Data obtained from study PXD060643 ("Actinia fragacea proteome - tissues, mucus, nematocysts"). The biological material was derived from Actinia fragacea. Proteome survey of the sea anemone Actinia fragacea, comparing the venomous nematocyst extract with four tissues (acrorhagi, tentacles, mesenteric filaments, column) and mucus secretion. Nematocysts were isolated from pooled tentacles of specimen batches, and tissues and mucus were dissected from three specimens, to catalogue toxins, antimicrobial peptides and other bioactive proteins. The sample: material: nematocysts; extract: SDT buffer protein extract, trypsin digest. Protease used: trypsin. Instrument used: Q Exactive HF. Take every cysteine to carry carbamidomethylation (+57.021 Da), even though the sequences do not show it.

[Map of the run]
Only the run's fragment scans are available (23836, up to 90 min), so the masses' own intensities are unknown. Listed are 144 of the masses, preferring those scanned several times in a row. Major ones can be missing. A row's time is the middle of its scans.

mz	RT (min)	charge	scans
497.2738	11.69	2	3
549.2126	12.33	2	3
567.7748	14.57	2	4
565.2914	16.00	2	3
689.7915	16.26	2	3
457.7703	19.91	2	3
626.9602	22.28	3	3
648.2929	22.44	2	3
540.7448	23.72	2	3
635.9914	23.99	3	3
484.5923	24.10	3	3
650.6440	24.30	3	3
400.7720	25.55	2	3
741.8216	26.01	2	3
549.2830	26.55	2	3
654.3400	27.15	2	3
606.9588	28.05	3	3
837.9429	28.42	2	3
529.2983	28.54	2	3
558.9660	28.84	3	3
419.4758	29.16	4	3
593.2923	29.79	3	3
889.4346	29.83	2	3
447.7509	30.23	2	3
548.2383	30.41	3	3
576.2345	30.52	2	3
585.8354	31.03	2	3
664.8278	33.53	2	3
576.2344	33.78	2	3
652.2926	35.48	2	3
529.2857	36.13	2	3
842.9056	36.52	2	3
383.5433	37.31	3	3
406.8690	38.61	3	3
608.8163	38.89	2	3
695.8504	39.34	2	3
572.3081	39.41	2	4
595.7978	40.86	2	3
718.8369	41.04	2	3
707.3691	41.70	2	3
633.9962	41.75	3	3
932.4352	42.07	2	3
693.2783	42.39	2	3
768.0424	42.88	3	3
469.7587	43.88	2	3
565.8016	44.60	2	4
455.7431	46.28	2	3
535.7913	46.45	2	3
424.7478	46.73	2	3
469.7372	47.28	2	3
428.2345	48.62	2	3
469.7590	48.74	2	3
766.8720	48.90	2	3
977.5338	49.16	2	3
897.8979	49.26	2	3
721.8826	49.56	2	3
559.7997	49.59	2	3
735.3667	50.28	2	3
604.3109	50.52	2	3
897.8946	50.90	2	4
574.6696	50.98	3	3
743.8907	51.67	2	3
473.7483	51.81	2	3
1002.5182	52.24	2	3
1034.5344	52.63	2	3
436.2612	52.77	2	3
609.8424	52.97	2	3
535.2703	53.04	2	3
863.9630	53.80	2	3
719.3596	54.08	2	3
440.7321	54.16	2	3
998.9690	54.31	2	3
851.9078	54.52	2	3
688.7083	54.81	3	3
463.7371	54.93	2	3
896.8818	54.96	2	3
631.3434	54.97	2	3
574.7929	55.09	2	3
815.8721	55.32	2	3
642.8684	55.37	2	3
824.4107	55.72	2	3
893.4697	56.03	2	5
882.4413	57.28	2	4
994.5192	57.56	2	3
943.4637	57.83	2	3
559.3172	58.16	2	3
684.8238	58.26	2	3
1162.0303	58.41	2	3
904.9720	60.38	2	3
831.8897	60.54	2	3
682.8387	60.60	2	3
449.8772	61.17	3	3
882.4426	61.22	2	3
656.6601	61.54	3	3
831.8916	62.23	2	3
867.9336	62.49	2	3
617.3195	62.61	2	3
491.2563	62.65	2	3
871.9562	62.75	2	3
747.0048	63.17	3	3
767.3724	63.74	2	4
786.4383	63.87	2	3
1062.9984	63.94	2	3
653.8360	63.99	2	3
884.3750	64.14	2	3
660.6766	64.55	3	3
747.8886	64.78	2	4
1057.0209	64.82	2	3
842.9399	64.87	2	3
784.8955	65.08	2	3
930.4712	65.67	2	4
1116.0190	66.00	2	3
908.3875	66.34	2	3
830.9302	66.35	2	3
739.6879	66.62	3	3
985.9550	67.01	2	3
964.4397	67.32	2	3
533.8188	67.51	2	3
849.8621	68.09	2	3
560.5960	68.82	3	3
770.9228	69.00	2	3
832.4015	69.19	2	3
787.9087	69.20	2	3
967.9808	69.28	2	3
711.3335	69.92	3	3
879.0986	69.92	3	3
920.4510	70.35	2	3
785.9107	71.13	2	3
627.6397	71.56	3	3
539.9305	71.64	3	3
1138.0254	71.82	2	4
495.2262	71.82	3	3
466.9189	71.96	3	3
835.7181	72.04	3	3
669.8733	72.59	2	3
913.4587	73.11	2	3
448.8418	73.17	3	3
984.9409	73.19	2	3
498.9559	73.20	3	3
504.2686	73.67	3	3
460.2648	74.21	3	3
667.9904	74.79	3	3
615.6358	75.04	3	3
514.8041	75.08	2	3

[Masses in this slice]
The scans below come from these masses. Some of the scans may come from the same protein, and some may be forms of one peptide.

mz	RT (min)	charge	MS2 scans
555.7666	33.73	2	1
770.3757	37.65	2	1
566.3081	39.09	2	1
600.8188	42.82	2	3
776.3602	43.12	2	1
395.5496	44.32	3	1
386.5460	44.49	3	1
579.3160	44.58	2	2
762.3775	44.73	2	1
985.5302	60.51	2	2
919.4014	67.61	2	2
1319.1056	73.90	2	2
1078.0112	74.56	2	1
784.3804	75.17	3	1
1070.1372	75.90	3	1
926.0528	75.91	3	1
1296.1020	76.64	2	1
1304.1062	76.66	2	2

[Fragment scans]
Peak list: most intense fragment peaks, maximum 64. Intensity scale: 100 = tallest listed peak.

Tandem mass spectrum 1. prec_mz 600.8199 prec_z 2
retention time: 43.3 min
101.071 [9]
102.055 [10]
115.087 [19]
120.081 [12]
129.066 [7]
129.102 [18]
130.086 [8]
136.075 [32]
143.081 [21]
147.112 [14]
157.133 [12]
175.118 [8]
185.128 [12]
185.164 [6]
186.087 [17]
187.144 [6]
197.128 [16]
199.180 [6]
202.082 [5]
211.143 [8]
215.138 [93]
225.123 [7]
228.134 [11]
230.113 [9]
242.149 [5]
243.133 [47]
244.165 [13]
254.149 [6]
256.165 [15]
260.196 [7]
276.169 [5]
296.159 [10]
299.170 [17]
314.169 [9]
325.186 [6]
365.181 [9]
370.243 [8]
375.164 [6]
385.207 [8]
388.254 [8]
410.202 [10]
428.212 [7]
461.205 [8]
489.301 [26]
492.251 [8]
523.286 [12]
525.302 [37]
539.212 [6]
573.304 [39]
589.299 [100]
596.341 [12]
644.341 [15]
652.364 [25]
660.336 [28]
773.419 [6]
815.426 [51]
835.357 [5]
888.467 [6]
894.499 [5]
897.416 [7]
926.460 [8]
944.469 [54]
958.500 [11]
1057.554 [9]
ID: EIANLAPPTM(ox)K
Confidence in the match: 99%
Other contenders: none close
From: Actin, cytoplasmic-like (LOC116301916, A0A6P8IJM9, Actinia tenebrosa)
Ion assignments: 102.06 = a1; 129.10 = y1-H2O; 130.09 = y1-NH3; 147.11 = y1; 215.14 = a2; 225.12 = b2-H2O; 243.13 = b2; 296.16 = b3-H2O; 299.17 = internal IAN; 314.17 = b3; 410.20 = b4-H2O; 428.21 = b4; 492.25 = y4; 523.29 = b5-H2O; 525.30 = y5-CH4SO; 589.30 = y5; 596.34 = y6-CH4SO; 660.34 = y6; 773.42 = y7; 894.50 = y9-CH4SO; 958.50 = y9

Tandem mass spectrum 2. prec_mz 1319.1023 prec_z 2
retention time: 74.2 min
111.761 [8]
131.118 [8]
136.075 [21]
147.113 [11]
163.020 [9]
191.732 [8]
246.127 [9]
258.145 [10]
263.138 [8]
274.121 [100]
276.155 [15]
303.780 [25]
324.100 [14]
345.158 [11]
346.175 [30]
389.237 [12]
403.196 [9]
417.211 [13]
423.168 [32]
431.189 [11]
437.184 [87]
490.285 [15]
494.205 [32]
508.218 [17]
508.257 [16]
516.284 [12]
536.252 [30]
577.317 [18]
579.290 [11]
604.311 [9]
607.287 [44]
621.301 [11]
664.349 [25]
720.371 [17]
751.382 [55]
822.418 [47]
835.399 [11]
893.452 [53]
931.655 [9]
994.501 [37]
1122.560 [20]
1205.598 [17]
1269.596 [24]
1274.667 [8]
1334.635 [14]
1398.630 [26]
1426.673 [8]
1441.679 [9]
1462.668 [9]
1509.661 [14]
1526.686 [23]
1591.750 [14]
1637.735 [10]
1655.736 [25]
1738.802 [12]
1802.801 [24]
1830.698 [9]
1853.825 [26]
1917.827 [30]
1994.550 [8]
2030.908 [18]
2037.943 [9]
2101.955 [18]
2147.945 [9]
ID: no confident match

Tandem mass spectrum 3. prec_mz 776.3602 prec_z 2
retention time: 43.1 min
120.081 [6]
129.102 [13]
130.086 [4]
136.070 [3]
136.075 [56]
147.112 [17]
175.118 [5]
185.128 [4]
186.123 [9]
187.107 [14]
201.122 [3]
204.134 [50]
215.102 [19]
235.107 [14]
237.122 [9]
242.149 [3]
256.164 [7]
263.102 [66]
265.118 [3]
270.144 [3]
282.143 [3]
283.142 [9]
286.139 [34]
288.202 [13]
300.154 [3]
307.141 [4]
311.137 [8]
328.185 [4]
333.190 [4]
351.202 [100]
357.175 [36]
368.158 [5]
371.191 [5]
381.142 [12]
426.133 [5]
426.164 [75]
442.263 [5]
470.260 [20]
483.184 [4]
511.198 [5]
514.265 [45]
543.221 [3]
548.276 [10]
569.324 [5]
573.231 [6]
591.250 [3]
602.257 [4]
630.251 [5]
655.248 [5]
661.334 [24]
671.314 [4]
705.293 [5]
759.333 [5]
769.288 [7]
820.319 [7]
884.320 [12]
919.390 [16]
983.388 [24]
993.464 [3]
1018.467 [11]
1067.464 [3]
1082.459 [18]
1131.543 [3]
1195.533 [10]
ID: DVAALVVDNGSGM(ox)CK
Confidence in the match: 99%
Other contenders: none close
From: Actin, cytoplasmic-like (LOC116301916, A0A6P8IJM9, Actinia tenebrosa)
Ion assignments: 129.10 = y1-H2O; 130.09 = y1-NH3; 147.11 = y1; 187.11 = a2; 215.10 = b2; 242.15 = internal VAA; 256.16 = internal AAL; 286.14 = b3; 307.14 = y2; 357.18 = b4; 442.26 = a5; 470.26 = b5; 511.20 = y4; 569.32 = b6; 591.25 = y6-CH4SO; 655.25 = y6; 705.29 = y7-CH4SO; 769.29 = y7; 820.32 = y8-CH4SO; 884.32 = y8; 919.39 = y9-CH4SO; 983.39 = y9; 1082.46 = y10; 1131.54 = y11-CH4SO; 1195.53 = y11

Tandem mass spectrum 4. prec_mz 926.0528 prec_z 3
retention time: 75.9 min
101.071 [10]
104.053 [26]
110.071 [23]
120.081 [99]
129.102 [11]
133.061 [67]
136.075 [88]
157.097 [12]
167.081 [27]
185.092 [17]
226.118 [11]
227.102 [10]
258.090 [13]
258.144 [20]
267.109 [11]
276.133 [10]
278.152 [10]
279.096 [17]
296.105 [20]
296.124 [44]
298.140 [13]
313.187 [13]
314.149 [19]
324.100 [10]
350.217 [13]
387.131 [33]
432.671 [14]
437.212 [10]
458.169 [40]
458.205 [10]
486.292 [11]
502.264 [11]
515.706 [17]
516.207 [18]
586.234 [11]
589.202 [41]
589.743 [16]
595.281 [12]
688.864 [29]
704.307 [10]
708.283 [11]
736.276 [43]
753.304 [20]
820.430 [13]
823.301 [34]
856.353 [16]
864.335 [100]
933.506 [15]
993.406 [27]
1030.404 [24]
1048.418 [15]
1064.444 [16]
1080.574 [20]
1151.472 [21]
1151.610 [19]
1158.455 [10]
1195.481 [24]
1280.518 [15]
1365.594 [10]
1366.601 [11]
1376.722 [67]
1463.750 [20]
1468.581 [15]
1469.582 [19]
ID: CPEAMFQPSFLGMESAGIHETCYN
Confidence in the match: 99%
Other contenders: none close
From: Actin, cytoplasmic-like (LOC116301916, A0A6P8IJM9, Actinia tenebrosa)
Ion assignments: 101.07 = immonium Q; 104.05 = immonium M; 110.07 = immonium H; 120.08 = immonium F; 133.06 = y1; 136.08 = immonium Y; 157.10 = internal PS-CO; 167.08 = internal PS-H2O; 185.09 = internal PS; 226.12 = internal QP; 227.10 = internal PE; 258.09 = b2; 267.11 = internal HE; 276.13 = internal FQ; 279.10 = y2-NH3; 296.11 = internal CY-CO; 296.12 = y2; 298.14 = internal PEA; 324.10 = internal CY; 387.13 = b3; 437.21 = internal GIHE; 458.17 = b4; 502.26 = internal PSFLG; 704.31 = internal PEAMFQ; 708.28 = a6; 736.28 = b6; 823.30 = y6; 856.35 = y15-NH3++; 864.34 = b7; 993.41 = y8; 1030.40 = b9-H2O; 1048.42 = b9; 1064.44 = y9; 1151.47 = y10; 1195.48 = b10; 1280.52 = y11; 1365.59 = b12; 1366.60 = b12 13C; 1468.58 = y13; 1469.58 = y13 13C

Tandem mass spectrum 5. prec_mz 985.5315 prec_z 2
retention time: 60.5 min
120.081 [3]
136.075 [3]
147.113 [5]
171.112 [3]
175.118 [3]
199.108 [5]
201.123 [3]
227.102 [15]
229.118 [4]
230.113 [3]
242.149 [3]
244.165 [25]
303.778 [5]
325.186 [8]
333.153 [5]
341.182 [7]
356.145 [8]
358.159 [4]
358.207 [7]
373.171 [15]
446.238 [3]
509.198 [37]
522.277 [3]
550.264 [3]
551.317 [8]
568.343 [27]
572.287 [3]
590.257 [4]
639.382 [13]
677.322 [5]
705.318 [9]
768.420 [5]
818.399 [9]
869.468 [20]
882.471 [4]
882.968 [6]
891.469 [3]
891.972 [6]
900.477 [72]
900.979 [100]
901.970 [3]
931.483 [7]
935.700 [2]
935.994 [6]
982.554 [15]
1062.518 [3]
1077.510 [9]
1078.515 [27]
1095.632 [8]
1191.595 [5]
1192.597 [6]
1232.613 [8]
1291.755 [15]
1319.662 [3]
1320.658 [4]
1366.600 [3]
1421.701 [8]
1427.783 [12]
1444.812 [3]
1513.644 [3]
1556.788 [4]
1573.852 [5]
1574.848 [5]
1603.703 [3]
ID: TAPEEHPILLTEAPLNPK
Confidence in the match: 99%
Other contenders: none close
From: a variant or close relative of Actin, cytoplasmic-like (LOC116301916, A0A6P8IJM9, Actinia tenebrosa)
Ion assignments: 147.11 = y1; 242.15 = a3; 244.17 = y2; 325.19 = internal PLN; 341.18 = y3-NH3; 356.15 = internal PEE; 358.21 = y3; 551.32 = y5-NH3; 568.34 = y5; 590.26 = internal PEEHP; 639.38 = y6; 768.42 = y7; 869.47 = y8; 982.55 = y9; 1095.63 = y10

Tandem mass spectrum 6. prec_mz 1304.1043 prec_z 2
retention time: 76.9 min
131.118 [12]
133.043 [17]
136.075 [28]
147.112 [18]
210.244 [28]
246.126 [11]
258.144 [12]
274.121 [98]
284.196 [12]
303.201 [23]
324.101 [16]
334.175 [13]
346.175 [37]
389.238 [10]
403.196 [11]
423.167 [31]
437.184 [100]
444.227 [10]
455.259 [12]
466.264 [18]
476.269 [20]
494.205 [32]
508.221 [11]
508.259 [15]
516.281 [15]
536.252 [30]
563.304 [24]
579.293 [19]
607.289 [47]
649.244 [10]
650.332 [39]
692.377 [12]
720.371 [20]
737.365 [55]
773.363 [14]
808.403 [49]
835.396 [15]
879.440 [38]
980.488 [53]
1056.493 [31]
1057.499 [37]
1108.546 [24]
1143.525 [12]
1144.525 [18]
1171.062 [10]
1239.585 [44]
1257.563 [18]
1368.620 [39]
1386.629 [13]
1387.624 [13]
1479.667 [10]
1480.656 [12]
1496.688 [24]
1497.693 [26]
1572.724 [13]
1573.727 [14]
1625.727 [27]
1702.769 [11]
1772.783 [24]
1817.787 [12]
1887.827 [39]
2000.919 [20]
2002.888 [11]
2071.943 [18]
ID: LCYVALDFEQEMQTAASSSSLEK
Confidence in the match: 99%
Other contenders: none close
From: a variant or close relative of Actin, cytoplasmic-like (LOC116301916, A0A6P8IJM9, Actinia tenebrosa)
Ion assignments: 133.04 = immonium C(cam); 136.08 = immonium Y; 147.11 = y1; 246.13 = a2; 258.14 = y2-H2O; 274.12 = b2; 284.20 = internal VAL; 324.10 = internal CY; 334.18 = internal YVA; 389.24 = y3; 423.17 = internal CYV; 437.18 = b3; 476.27 = y4; 494.21 = internal CYVA; 508.26 = a4; 536.25 = b4; 563.30 = y5; 579.29 = a5; 607.29 = b5; 650.33 = y6; 692.38 = a6; 720.37 = b6; 737.37 = y7; 808.40 = y8; 835.40 = b7; 879.44 = y9; 980.49 = y10; 1108.55 = y11; 1368.62 = b11; 1479.67 = y14-NH3; 1496.69 = y14; 1497.69 = y14 13C; 1625.73 = y15; 1772.78 = y16; 1887.83 = y17; 2000.92 = y18; 2071.94 = y19

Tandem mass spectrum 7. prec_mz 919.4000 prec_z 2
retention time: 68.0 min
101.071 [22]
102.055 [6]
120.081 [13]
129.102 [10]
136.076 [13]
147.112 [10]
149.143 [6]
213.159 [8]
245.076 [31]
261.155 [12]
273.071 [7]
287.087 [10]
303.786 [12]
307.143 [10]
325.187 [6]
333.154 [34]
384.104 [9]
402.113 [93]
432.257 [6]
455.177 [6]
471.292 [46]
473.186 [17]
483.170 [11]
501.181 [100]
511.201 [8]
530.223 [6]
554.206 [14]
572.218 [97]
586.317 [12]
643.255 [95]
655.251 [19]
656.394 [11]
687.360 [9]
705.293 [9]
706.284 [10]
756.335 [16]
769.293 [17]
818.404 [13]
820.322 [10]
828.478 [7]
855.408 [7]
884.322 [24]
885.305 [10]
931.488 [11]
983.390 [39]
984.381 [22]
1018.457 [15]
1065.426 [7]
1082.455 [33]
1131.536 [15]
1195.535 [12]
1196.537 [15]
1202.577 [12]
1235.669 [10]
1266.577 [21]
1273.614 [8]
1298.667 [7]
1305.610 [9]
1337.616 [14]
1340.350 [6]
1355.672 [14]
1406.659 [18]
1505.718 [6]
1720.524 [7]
ID: (ac)-DDEVAALVVDNGSGM(ox)CK
Confidence in the match: 99%
Other contenders: none close
From: a variant or close relative of Actin, cytoplasmic-like (LOC116301916, A0A6P8IJM9, Actinia tenebrosa)
Ion assignments: 102.06 = immonium E; 129.10 = y1-H2O; 147.11 = y1; 213.16 = internal LV; 245.08 = a2; 273.07 = b2; 307.14 = y2; 384.10 = b3-H2O; 402.11 = b3; 473.19 = a4; 483.17 = b4-H2O; 501.18 = b4; 511.20 = y4; 554.21 = b5-H2O; 572.22 = b5; 643.26 = b6; 655.25 = y6; 705.29 = y7-CH4SO; 756.34 = b7; 769.29 = y7; 820.32 = y8-CH4SO; 855.41 = b8; 884.32 = y8; 983.39 = y9; 1018.46 = y10-CH4SO; 1065.43 = y10-NH3; 1082.46 = y10; 1131.54 = y11-CH4SO; 1195.54 = y11; 1196.54 = y11 13C; 1202.58 = y12-CH4SO; 1266.58 = y12; 1273.61 = y13-CH4SO; 1337.62 = y13

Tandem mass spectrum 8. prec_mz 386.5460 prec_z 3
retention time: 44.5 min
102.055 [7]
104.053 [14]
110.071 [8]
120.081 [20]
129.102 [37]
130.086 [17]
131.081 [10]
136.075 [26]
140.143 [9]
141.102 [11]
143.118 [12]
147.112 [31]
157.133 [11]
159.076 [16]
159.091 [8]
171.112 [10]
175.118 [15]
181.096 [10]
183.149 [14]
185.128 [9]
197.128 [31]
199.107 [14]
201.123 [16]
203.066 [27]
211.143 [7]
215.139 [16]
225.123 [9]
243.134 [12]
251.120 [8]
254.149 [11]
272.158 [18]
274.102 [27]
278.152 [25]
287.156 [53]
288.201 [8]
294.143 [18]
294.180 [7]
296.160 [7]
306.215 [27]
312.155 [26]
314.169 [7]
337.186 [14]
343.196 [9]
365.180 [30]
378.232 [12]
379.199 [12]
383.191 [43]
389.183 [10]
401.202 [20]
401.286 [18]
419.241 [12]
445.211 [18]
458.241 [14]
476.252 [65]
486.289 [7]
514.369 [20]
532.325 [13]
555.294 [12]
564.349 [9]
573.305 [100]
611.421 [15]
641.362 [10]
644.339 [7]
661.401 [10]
ID: EISALAPPTMK
Confidence in the match: 99%
Other contenders: none close
From: a variant or close relative of Actin, cytoplasmic-like (LOC116301916, A0A6P8IJM9, Actinia tenebrosa)
Ion assignments: 102.06 = a1; 104.05 = immonium M; 129.10 = y1-H2O; 130.09 = y1-NH3; 131.08 = internal SA-CO; 147.11 = y1; 157.13 = internal AL-CO; 159.08 = internal SA; 171.11 = internal PT-CO; 181.10 = y3-H2O++; 185.13 = internal AL; 199.11 = internal PT; 201.12 = internal IS; 215.14 = a2; 225.12 = b2-H2O; 243.13 = b2; 254.15 = internal ISA-H2O; 272.16 = internal ISA; 278.15 = y2; 287.16 = y5++; 296.16 = internal PPT; 312.16 = b3-H2O; 343.20 = internal SALA; 379.20 = y3; 383.19 = b4-H2O; 401.20 = b4; 458.24 = y4-H2O; 476.25 = y4; 555.29 = y5-H2O; 573.31 = y5; 644.34 = y6

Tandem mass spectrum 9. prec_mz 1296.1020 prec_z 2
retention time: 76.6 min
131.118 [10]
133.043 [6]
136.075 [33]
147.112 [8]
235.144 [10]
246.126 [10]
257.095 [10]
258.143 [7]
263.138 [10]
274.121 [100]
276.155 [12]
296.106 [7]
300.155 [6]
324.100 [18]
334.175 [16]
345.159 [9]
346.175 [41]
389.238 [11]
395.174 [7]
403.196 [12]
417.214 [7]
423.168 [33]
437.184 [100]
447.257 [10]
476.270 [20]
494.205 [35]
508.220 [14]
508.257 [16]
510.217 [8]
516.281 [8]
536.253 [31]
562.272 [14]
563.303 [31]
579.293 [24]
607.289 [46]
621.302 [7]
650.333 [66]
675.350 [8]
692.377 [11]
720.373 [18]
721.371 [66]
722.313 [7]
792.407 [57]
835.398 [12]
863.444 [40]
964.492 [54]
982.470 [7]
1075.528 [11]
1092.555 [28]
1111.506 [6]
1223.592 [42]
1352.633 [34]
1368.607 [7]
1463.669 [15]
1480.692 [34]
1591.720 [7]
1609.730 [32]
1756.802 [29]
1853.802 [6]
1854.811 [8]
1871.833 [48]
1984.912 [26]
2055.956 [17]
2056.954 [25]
ID: LCYVALDFEQEMQTAAASSSLEK
Confidence in the match: 99%
Other contenders: none close
From: Actin, cytoplasmic-like (LOC116301916, A0A6P8IJM9, Actinia tenebrosa)
Ion assignments: 133.04 = immonium C(cam); 136.08 = immonium Y; 147.11 = y1; 235.14 = internal YV-CO; 246.13 = a2; 258.14 = y2-H2O; 263.14 = internal YV; 274.12 = b2; 276.16 = y2; 296.11 = internal CY-CO; 300.16 = internal ALD; 324.10 = internal CY; 334.18 = internal YVA; 389.24 = y3; 423.17 = internal CYV; 437.18 = b3; 447.26 = internal YVAL; 476.27 = y4; 494.21 = internal CYVA; 508.26 = a4; 536.25 = b4; 563.30 = y5; 579.29 = a5; 607.29 = b5; 650.33 = y6; 692.38 = a6; 720.37 = b6; 721.37 = y7; 792.41 = y8; 835.40 = b7; 863.44 = y9; 964.49 = y10; 982.47 = b8; 1075.53 = y11-NH3; 1092.56 = y11; 1111.51 = b9; 1223.59 = y12; 1352.63 = y13; 1368.61 = b11; 1463.67 = y14-NH3; 1480.69 = y14; 1591.72 = y15-H2O; 1609.73 = y15; 1756.80 = y16; 1853.80 = b16-NH3; 1854.81 = y17-NH3; 1871.83 = y17; 1984.91 = y18; 2055.96 = y19; 2056.95 = y19 13C

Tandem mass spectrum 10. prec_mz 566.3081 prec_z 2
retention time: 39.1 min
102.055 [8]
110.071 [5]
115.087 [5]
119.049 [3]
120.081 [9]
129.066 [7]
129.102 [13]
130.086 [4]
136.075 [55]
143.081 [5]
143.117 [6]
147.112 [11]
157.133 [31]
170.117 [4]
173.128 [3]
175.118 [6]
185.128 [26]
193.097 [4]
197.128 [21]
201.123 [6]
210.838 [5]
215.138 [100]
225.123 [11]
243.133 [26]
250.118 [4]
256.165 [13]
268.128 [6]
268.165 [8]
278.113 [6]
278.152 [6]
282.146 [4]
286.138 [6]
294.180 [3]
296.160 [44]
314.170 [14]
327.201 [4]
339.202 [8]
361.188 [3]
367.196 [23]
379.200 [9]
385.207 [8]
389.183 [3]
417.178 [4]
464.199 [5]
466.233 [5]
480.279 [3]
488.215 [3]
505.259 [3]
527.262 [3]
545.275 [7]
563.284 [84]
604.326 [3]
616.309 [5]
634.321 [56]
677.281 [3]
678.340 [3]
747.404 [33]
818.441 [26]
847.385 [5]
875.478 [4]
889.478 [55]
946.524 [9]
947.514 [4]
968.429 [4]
ID: EIAALAPSTMK
Confidence in the match: 99%
Other contenders: none close
From: a variant or close relative of Actin, cytoplasmic-like (LOC116301916, A0A6P8IJM9, Actinia tenebrosa)
Ion assignments: 102.06 = a1; 115.09 = internal AA-CO; 129.10 = y1-H2O; 130.09 = y1-NH3; 143.08 = internal AA; 147.11 = y1; 215.14 = a2; 225.12 = b2-H2O; 243.13 = b2; 268.13 = internal PST-H2O; 278.15 = y2; 282.15 = y5++; 286.14 = internal PST; 296.16 = b3-H2O; 314.17 = b3; 327.20 = internal AALA; 361.19 = y3-H2O; 367.20 = b4-H2O; 379.20 = y3; 385.21 = b4; 417.18 = internal PSTM; 466.23 = y4; 480.28 = b5-H2O; 545.28 = y5-H2O; 563.28 = y5; 616.31 = y6-H2O; 634.32 = y6; 747.40 = y7; 818.44 = y8; 889.48 = y9
Probably mixed in: AIAGTLVAEASK [z=2] - 185.13 = b2; 256.17 = b3; 505.26 = y5; 604.33 = y6; 875.48 = y9

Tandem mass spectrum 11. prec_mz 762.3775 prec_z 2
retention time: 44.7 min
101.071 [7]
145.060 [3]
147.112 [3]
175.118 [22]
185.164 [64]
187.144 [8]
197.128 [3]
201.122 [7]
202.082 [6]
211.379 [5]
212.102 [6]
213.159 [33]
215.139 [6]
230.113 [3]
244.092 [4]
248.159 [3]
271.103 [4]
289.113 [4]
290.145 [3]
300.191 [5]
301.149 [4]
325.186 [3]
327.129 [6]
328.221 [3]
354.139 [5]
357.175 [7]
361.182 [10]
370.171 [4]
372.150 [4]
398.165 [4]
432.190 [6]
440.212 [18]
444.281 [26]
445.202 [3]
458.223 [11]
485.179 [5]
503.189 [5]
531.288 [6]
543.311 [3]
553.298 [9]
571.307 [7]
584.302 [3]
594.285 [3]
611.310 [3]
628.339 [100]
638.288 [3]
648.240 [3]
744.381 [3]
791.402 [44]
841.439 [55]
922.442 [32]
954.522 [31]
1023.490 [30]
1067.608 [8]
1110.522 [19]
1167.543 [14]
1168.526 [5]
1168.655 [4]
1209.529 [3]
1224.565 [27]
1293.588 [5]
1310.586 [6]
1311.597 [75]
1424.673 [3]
ID: VLSGGSTMYPGIADR
Confidence in the match: 99%
Other contenders: none close
From: Actin, cytoplasmic-like (LOC116301916, A0A6P8IJM9, Actinia tenebrosa)
Ion assignments: 145.06 = internal SG; 175.12 = y1; 185.16 = a2; 201.12 = internal LS; 202.08 = internal SGG; 213.16 = b2; 289.11 = internal SGGS; 290.15 = y2; 300.19 = b3; 357.18 = internal GIAD; 361.18 = y3; 531.29 = y5; 584.30 = b7-H2O; 611.31 = y6-NH3; 628.34 = y6; 791.40 = y7; 922.44 = y8; 1023.49 = y9; 1110.52 = y10; 1167.54 = y11; 1224.57 = y12; 1293.59 = y13-H2O; 1311.60 = y13; 1424.67 = y14

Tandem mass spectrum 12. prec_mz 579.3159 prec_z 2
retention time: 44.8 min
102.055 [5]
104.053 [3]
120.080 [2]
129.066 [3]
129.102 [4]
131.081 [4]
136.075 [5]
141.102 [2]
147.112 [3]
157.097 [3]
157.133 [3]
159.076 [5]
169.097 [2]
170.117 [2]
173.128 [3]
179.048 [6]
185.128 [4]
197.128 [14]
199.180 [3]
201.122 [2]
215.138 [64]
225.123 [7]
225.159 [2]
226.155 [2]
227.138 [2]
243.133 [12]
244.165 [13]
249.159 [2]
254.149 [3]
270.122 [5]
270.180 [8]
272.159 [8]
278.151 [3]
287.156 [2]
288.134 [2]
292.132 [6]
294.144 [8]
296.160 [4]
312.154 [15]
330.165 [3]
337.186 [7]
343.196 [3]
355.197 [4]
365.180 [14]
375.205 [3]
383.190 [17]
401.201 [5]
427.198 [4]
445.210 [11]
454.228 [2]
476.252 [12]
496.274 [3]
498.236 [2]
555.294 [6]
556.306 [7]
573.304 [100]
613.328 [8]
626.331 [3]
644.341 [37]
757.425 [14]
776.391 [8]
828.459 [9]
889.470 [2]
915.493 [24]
Same neutral mass as scan 8, at another charge and at about the same time. The peaks in common include scan 8's b2, b4, y1, y2, y4, y5, y5++ and y6.
ID: EISALAPPTMK
Confidence in the match: 99%
Other contenders: none close
From: a variant or close relative of Actin, cytoplasmic-like (LOC116301916, A0A6P8IJM9, Actinia tenebrosa)
Ion assignments: 102.06 = a1; 104.05 = immonium M; 129.10 = y1-H2O; 131.08 = internal SA-CO; 141.10 = internal AP-CO; 147.11 = y1; 157.13 = internal AL-CO; 159.08 = internal SA; 169.10 = internal AP; 173.13 = internal IS-CO; 185.13 = internal AL; 201.12 = internal IS; 215.14 = a2; 225.12 = b2-H2O; 243.13 = b2; 254.15 = internal ISA-H2O; 272.16 = internal ISA; 278.15 = y2; 287.16 = y5++; 296.16 = internal PPT; 312.15 = b3-H2O; 330.17 = b3; 343.20 = internal SALA; 383.19 = b4-H2O; 401.20 = b4; 427.20 = internal PPTM; 476.25 = y4; 496.27 = b5-H2O; 555.29 = y5-H2O; 573.30 = y5; 626.33 = y6-H2O; 644.34 = y6; 757.43 = y7; 828.46 = y8; 915.49 = y9

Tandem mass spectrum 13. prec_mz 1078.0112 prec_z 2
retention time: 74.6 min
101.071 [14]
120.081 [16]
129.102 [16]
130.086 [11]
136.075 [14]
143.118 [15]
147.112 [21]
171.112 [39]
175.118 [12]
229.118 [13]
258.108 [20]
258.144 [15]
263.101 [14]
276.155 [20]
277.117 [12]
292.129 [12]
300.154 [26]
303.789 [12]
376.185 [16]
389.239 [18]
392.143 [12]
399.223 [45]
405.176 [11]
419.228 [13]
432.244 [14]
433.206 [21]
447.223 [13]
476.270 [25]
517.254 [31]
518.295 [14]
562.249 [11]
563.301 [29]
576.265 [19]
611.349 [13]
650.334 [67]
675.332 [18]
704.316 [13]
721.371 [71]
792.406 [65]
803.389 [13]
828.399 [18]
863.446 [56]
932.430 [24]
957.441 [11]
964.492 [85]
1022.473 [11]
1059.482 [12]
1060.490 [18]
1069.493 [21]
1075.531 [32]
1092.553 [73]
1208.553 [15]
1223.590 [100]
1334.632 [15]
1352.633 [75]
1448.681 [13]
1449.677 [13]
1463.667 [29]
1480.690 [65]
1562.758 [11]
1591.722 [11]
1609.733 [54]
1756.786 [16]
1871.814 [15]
Compared with scan 9, the neutral mass is about 436.18 Da lighter. The peaks in common include scan 9's y10, y11, y12, y13, y14, y15, y16 and y17. Moved by the same mass: scan 9's b5 to 171.11 (b2 here), b7 to 399.22 (b4 here), b9 to 675.33 (b6 here), b11 to 932.43 (b8 here).
ID: VALDFEQEMQTAAASSSLEK
Confidence in the match: 99%
Other contenders: none close
From: Actin, cytoplasmic-like (LOC116301916, A0A6P8IJM9, Actinia tenebrosa)
Ion assignments: 101.07 = immonium Q; 120.08 = immonium F; 129.10 = y1-H2O; 130.09 = y1-NH3; 143.12 = a2; 147.11 = y1; 171.11 = b2; 229.12 = internal LD; 258.11 = internal EQ; 258.14 = y2-H2O; 263.10 = internal DF; 276.16 = y2; 277.12 = internal FE; 300.15 = internal ALD; 376.19 = internal LDF; 389.24 = y3; 392.14 = internal DFE; 399.22 = b4; 405.18 = internal FEQ; 447.22 = internal ALDF; 476.27 = y4; 563.30 = y5; 650.33 = y6; 675.33 = b6; 721.37 = y7; 792.41 = y8; 803.39 = b7; 863.45 = y9; 932.43 = b8; 964.49 = y10; 1069.49 = parent-NH3++; 1075.53 = y11-NH3; 1092.55 = y11; 1223.59 = y12; 1334.63 = y13-H2O; 1352.63 = y13; 1463.67 = y14-NH3; 1480.69 = y14; 1591.72 = y15-H2O; 1609.73 = y15; 1756.79 = y16; 1871.81 = y17

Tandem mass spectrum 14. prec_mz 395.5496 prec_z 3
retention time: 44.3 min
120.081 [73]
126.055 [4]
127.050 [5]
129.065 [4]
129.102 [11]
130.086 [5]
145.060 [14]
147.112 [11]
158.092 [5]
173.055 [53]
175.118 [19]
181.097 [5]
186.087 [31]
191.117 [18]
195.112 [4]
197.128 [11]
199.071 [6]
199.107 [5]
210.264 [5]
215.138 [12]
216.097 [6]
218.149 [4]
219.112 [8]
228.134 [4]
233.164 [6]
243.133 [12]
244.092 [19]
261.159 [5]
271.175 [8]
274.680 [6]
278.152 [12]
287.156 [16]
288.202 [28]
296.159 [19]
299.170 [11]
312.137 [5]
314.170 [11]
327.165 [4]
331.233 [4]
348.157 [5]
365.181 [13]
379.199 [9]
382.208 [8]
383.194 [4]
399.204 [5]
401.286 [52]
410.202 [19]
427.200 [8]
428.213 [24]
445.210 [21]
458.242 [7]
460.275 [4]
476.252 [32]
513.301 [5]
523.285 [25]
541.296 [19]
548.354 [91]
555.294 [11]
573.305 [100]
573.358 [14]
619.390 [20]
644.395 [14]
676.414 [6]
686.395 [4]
Against scan 1, the neutral mass is about 16.00 Da lighter. Recurring here: scan 1's b2, b3, b4 and y1. Shifted by that mass: that scan's y4 to 476.25, y5 to 573.31.
ID: EIANLAPPTMK
Confidence in the match: 99%
Other contenders: none close
From: Actin, cytoplasmic-like (LOC116301916, A0A6P8IJM9, Actinia tenebrosa)
Ion assignments: 129.10 = y1-H2O; 130.09 = y1-NH3; 147.11 = y1; 181.10 = y3-H2O++; 215.14 = a2; 243.13 = b2; 278.15 = y2; 287.16 = y5++; 296.16 = b3-H2O; 299.17 = internal IAN; 314.17 = b3; 379.20 = y3; 410.20 = b4-H2O; 427.20 = internal PPTM; 428.21 = b4; 458.24 = y4-H2O; 476.25 = y4; 513.30 = a5; 523.29 = b5-H2O; 541.30 = b5; 555.29 = y5-H2O; 573.31 = y5

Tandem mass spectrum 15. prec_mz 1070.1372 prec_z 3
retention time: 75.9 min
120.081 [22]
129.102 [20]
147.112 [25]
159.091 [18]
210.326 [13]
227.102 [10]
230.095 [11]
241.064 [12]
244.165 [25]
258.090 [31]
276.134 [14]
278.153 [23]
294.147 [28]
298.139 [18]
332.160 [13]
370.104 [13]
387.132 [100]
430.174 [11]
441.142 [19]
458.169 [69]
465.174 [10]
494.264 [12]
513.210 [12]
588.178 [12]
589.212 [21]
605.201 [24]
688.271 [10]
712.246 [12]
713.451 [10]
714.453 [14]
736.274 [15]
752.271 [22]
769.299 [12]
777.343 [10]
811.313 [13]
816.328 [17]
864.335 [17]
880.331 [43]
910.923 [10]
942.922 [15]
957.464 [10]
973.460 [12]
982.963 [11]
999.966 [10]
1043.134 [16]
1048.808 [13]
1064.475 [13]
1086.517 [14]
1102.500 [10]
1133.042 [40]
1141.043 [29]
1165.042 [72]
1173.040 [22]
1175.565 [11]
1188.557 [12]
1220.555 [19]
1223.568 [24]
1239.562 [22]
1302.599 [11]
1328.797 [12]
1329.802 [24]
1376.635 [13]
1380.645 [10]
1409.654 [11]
ID: CPEAM(ox)FQPSFLGMESAGIHETTYNSIM(ox)K
Confidence in the match: 98%
Other contenders: none close
From: a variant or close relative of Actin, cytoplasmic-like (LOC116301916, A0A6P8IJM9, Actinia tenebrosa)
Ion assignments: 120.08 = immonium F; 129.10 = y1-H2O; 147.11 = y1; 227.10 = internal PE; 230.10 = a2; 258.09 = b2; 276.13 = y2-H2O; 294.15 = y2; 298.14 = internal PEA; 332.16 = internal PSF; 387.13 = b3; 430.17 = a4; 458.17 = b4; 494.26 = y4; 605.20 = b5; 688.27 = b6-CH4SO; 752.27 = b6; 816.33 = b7-CH4SO; 880.33 = b7; 910.92 = y17-CH4SO++; 942.92 = y17++; 973.46 = y8; 1048.81 = parent-CH4SO+++; 1102.50 = y9; 1133.04 = y21-CH4SO++; 1165.04 = y21++; 1175.57 = y10-CH4SO; 1220.56 = y22-NH3++; 1239.56 = y10; 1302.60 = y23++; 1409.65 = y12

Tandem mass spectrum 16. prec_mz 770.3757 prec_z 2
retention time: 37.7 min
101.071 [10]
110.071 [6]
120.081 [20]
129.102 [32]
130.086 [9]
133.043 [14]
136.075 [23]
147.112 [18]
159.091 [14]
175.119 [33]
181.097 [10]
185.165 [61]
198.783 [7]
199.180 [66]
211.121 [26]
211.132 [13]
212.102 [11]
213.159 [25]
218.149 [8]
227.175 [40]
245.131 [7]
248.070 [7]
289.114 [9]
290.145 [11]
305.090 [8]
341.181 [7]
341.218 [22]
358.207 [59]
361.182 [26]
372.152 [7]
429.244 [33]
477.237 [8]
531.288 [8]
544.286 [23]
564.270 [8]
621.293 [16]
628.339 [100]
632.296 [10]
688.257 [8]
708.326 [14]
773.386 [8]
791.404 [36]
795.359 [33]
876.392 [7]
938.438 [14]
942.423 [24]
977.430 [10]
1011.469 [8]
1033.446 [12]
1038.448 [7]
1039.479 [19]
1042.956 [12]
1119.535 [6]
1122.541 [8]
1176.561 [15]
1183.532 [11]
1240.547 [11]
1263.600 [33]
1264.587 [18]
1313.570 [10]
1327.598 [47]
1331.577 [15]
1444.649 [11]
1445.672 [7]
Compared with scan 11, this peptide measures about 16.00 Da heavier. Recurring here: that scan's b2, y1, y2, y3, y5, y6 and y7. Moved by the same mass: that scan's y8 to 938.44, y9 to 1039.48, y11 to 1183.53, y13 to 1327.60.
ID: VLSGGSTM(ox)YPGIADR
Confidence in the match: 99%
Other contenders: none close
From: Actin, cytoplasmic-like (LOC116301916, A0A6P8IJM9, Actinia tenebrosa)
Ion assignments: 136.08 = immonium Y; 175.12 = y1; 185.17 = a2; 213.16 = b2; 289.11 = internal SGGS; 290.15 = y2; 361.18 = y3; 531.29 = y5; 628.34 = y6; 773.39 = y7-H2O; 791.40 = y7; 938.44 = y8; 1039.48 = y9; 1119.54 = y11-CH4SO; 1176.56 = y12-CH4SO; 1183.53 = y11; 1263.60 = y13-CH4SO; 1327.60 = y13

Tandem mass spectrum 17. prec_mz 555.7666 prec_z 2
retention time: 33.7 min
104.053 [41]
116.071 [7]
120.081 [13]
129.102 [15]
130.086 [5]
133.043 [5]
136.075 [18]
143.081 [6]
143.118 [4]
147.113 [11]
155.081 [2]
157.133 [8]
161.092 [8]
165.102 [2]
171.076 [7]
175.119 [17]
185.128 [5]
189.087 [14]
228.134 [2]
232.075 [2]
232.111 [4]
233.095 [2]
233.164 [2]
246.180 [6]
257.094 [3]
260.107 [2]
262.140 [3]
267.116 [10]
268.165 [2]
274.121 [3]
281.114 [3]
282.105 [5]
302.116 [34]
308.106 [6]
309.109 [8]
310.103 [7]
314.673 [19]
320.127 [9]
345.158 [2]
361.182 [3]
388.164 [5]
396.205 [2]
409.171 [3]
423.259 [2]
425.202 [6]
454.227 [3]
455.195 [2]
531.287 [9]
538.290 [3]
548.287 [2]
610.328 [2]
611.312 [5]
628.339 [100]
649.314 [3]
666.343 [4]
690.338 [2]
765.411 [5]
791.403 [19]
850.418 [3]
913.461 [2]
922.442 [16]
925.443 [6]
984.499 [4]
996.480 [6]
Compared with scan 11, this peptide measures about 413.22 Da lighter. The peaks in common include scan 11's y1, y3, y5, y6, y7 and y8.
ID: STMYPGIADR
Confidence in the match: 99%
Other contenders: none close
From: Actin, cytoplasmic-like (LOC116301916, A0A6P8IJM9, Actinia tenebrosa)
Ion assignments: 104.05 = immonium M; 136.08 = immonium Y; 155.08 = internal PG; 157.13 = internal IA-CO; 161.09 = a2; 171.08 = b2-H2O; 175.12 = y1; 185.13 = internal IA; 189.09 = b2; 233.10 = internal TM; 268.17 = internal PGI; 302.12 = b3-H2O; 314.67 = y6++; 320.13 = b3; 361.18 = y3; 396.21 = y7++; 454.23 = internal PGIAD; 531.29 = y5; 610.33 = y6-H2O; 611.31 = y6-NH3; 628.34 = y6; 791.40 = y7; 922.44 = y8

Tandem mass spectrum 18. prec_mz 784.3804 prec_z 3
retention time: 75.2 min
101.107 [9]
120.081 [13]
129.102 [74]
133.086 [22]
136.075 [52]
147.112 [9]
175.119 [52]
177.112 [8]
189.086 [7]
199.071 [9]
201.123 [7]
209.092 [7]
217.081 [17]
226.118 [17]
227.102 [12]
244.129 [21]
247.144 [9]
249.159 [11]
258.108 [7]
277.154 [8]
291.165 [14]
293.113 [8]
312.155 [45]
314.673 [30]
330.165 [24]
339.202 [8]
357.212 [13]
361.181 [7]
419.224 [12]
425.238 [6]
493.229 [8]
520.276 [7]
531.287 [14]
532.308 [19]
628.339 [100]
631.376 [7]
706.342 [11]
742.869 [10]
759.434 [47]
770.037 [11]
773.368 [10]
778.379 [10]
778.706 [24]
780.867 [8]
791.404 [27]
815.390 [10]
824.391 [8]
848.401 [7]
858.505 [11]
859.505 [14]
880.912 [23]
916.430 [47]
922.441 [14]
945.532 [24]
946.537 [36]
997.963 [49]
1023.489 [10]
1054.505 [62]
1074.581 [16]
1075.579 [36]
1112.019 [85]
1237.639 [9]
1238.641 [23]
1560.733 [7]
ID: no reliable match

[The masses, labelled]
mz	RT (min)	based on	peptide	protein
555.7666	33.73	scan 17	STMYPGIADR	Actin, cytoplasmic-like (A0A6P8IJM9)
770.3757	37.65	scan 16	VLSGGSTM(ox)YPGIADR	Actin, cytoplasmic-like (A0A6P8IJM9)
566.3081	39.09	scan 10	EIAALAPSTMK	a variant or close relative of Actin, cytoplasmic-like (A0A6P8IJM9)
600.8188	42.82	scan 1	EIANLAPPTM(ox)K	Actin, cytoplasmic-like (A0A6P8IJM9)
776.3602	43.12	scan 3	DVAALVVDNGSGM(ox)CK	Actin, cytoplasmic-like (A0A6P8IJM9)
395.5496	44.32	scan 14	EIANLAPPTMK	Actin, cytoplasmic-like (A0A6P8IJM9)
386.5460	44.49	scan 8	EISALAPPTMK	a variant or close relative of Actin, cytoplasmic-like (A0A6P8IJM9)
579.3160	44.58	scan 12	EISALAPPTMK	a variant or close relative of Actin, cytoplasmic-like (A0A6P8IJM9)
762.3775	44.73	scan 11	VLSGGSTMYPGIADR	Actin, cytoplasmic-like (A0A6P8IJM9)
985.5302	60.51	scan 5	TAPEEHPILLTEAPLNPK	a variant or close relative of Actin, cytoplasmic-like (A0A6P8IJM9)
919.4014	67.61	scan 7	(ac)-DDEVAALVVDNGSGM(ox)CK	a variant or close relative of Actin, cytoplasmic-like (A0A6P8IJM9)
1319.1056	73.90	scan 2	unlabelled	-
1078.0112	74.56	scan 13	VALDFEQEMQTAAASSSLEK	Actin, cytoplasmic-like (A0A6P8IJM9)
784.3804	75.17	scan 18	unlabelled	-
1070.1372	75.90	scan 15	CPEAM(ox)FQPSFLGMESAGIHETTYNSIM(ox)K	a variant or close relative of Actin, cytoplasmic-like (A0A6P8IJM9)
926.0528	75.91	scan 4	CPEAMFQPSFLGMESAGIHETCYN	Actin, cytoplasmic-like (A0A6P8IJM9)
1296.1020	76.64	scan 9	LCYVALDFEQEMQTAAASSSLEK	Actin, cytoplasmic-like (A0A6P8IJM9)
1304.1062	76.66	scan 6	LCYVALDFEQEMQTAASSSSLEK	a variant or close relative of Actin, cytoplasmic-like (A0A6P8IJM9)

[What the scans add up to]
- Scans 1, 3, 4, 5, 6, 7, 8, 9, 10, 11, 12, 13, 14, 15, 16 and 17: 13 peptides of Actin, cytoplasmic-like (LOC116301916, A0A6P8IJM9, Actinia tenebrosa) or of its close relatives.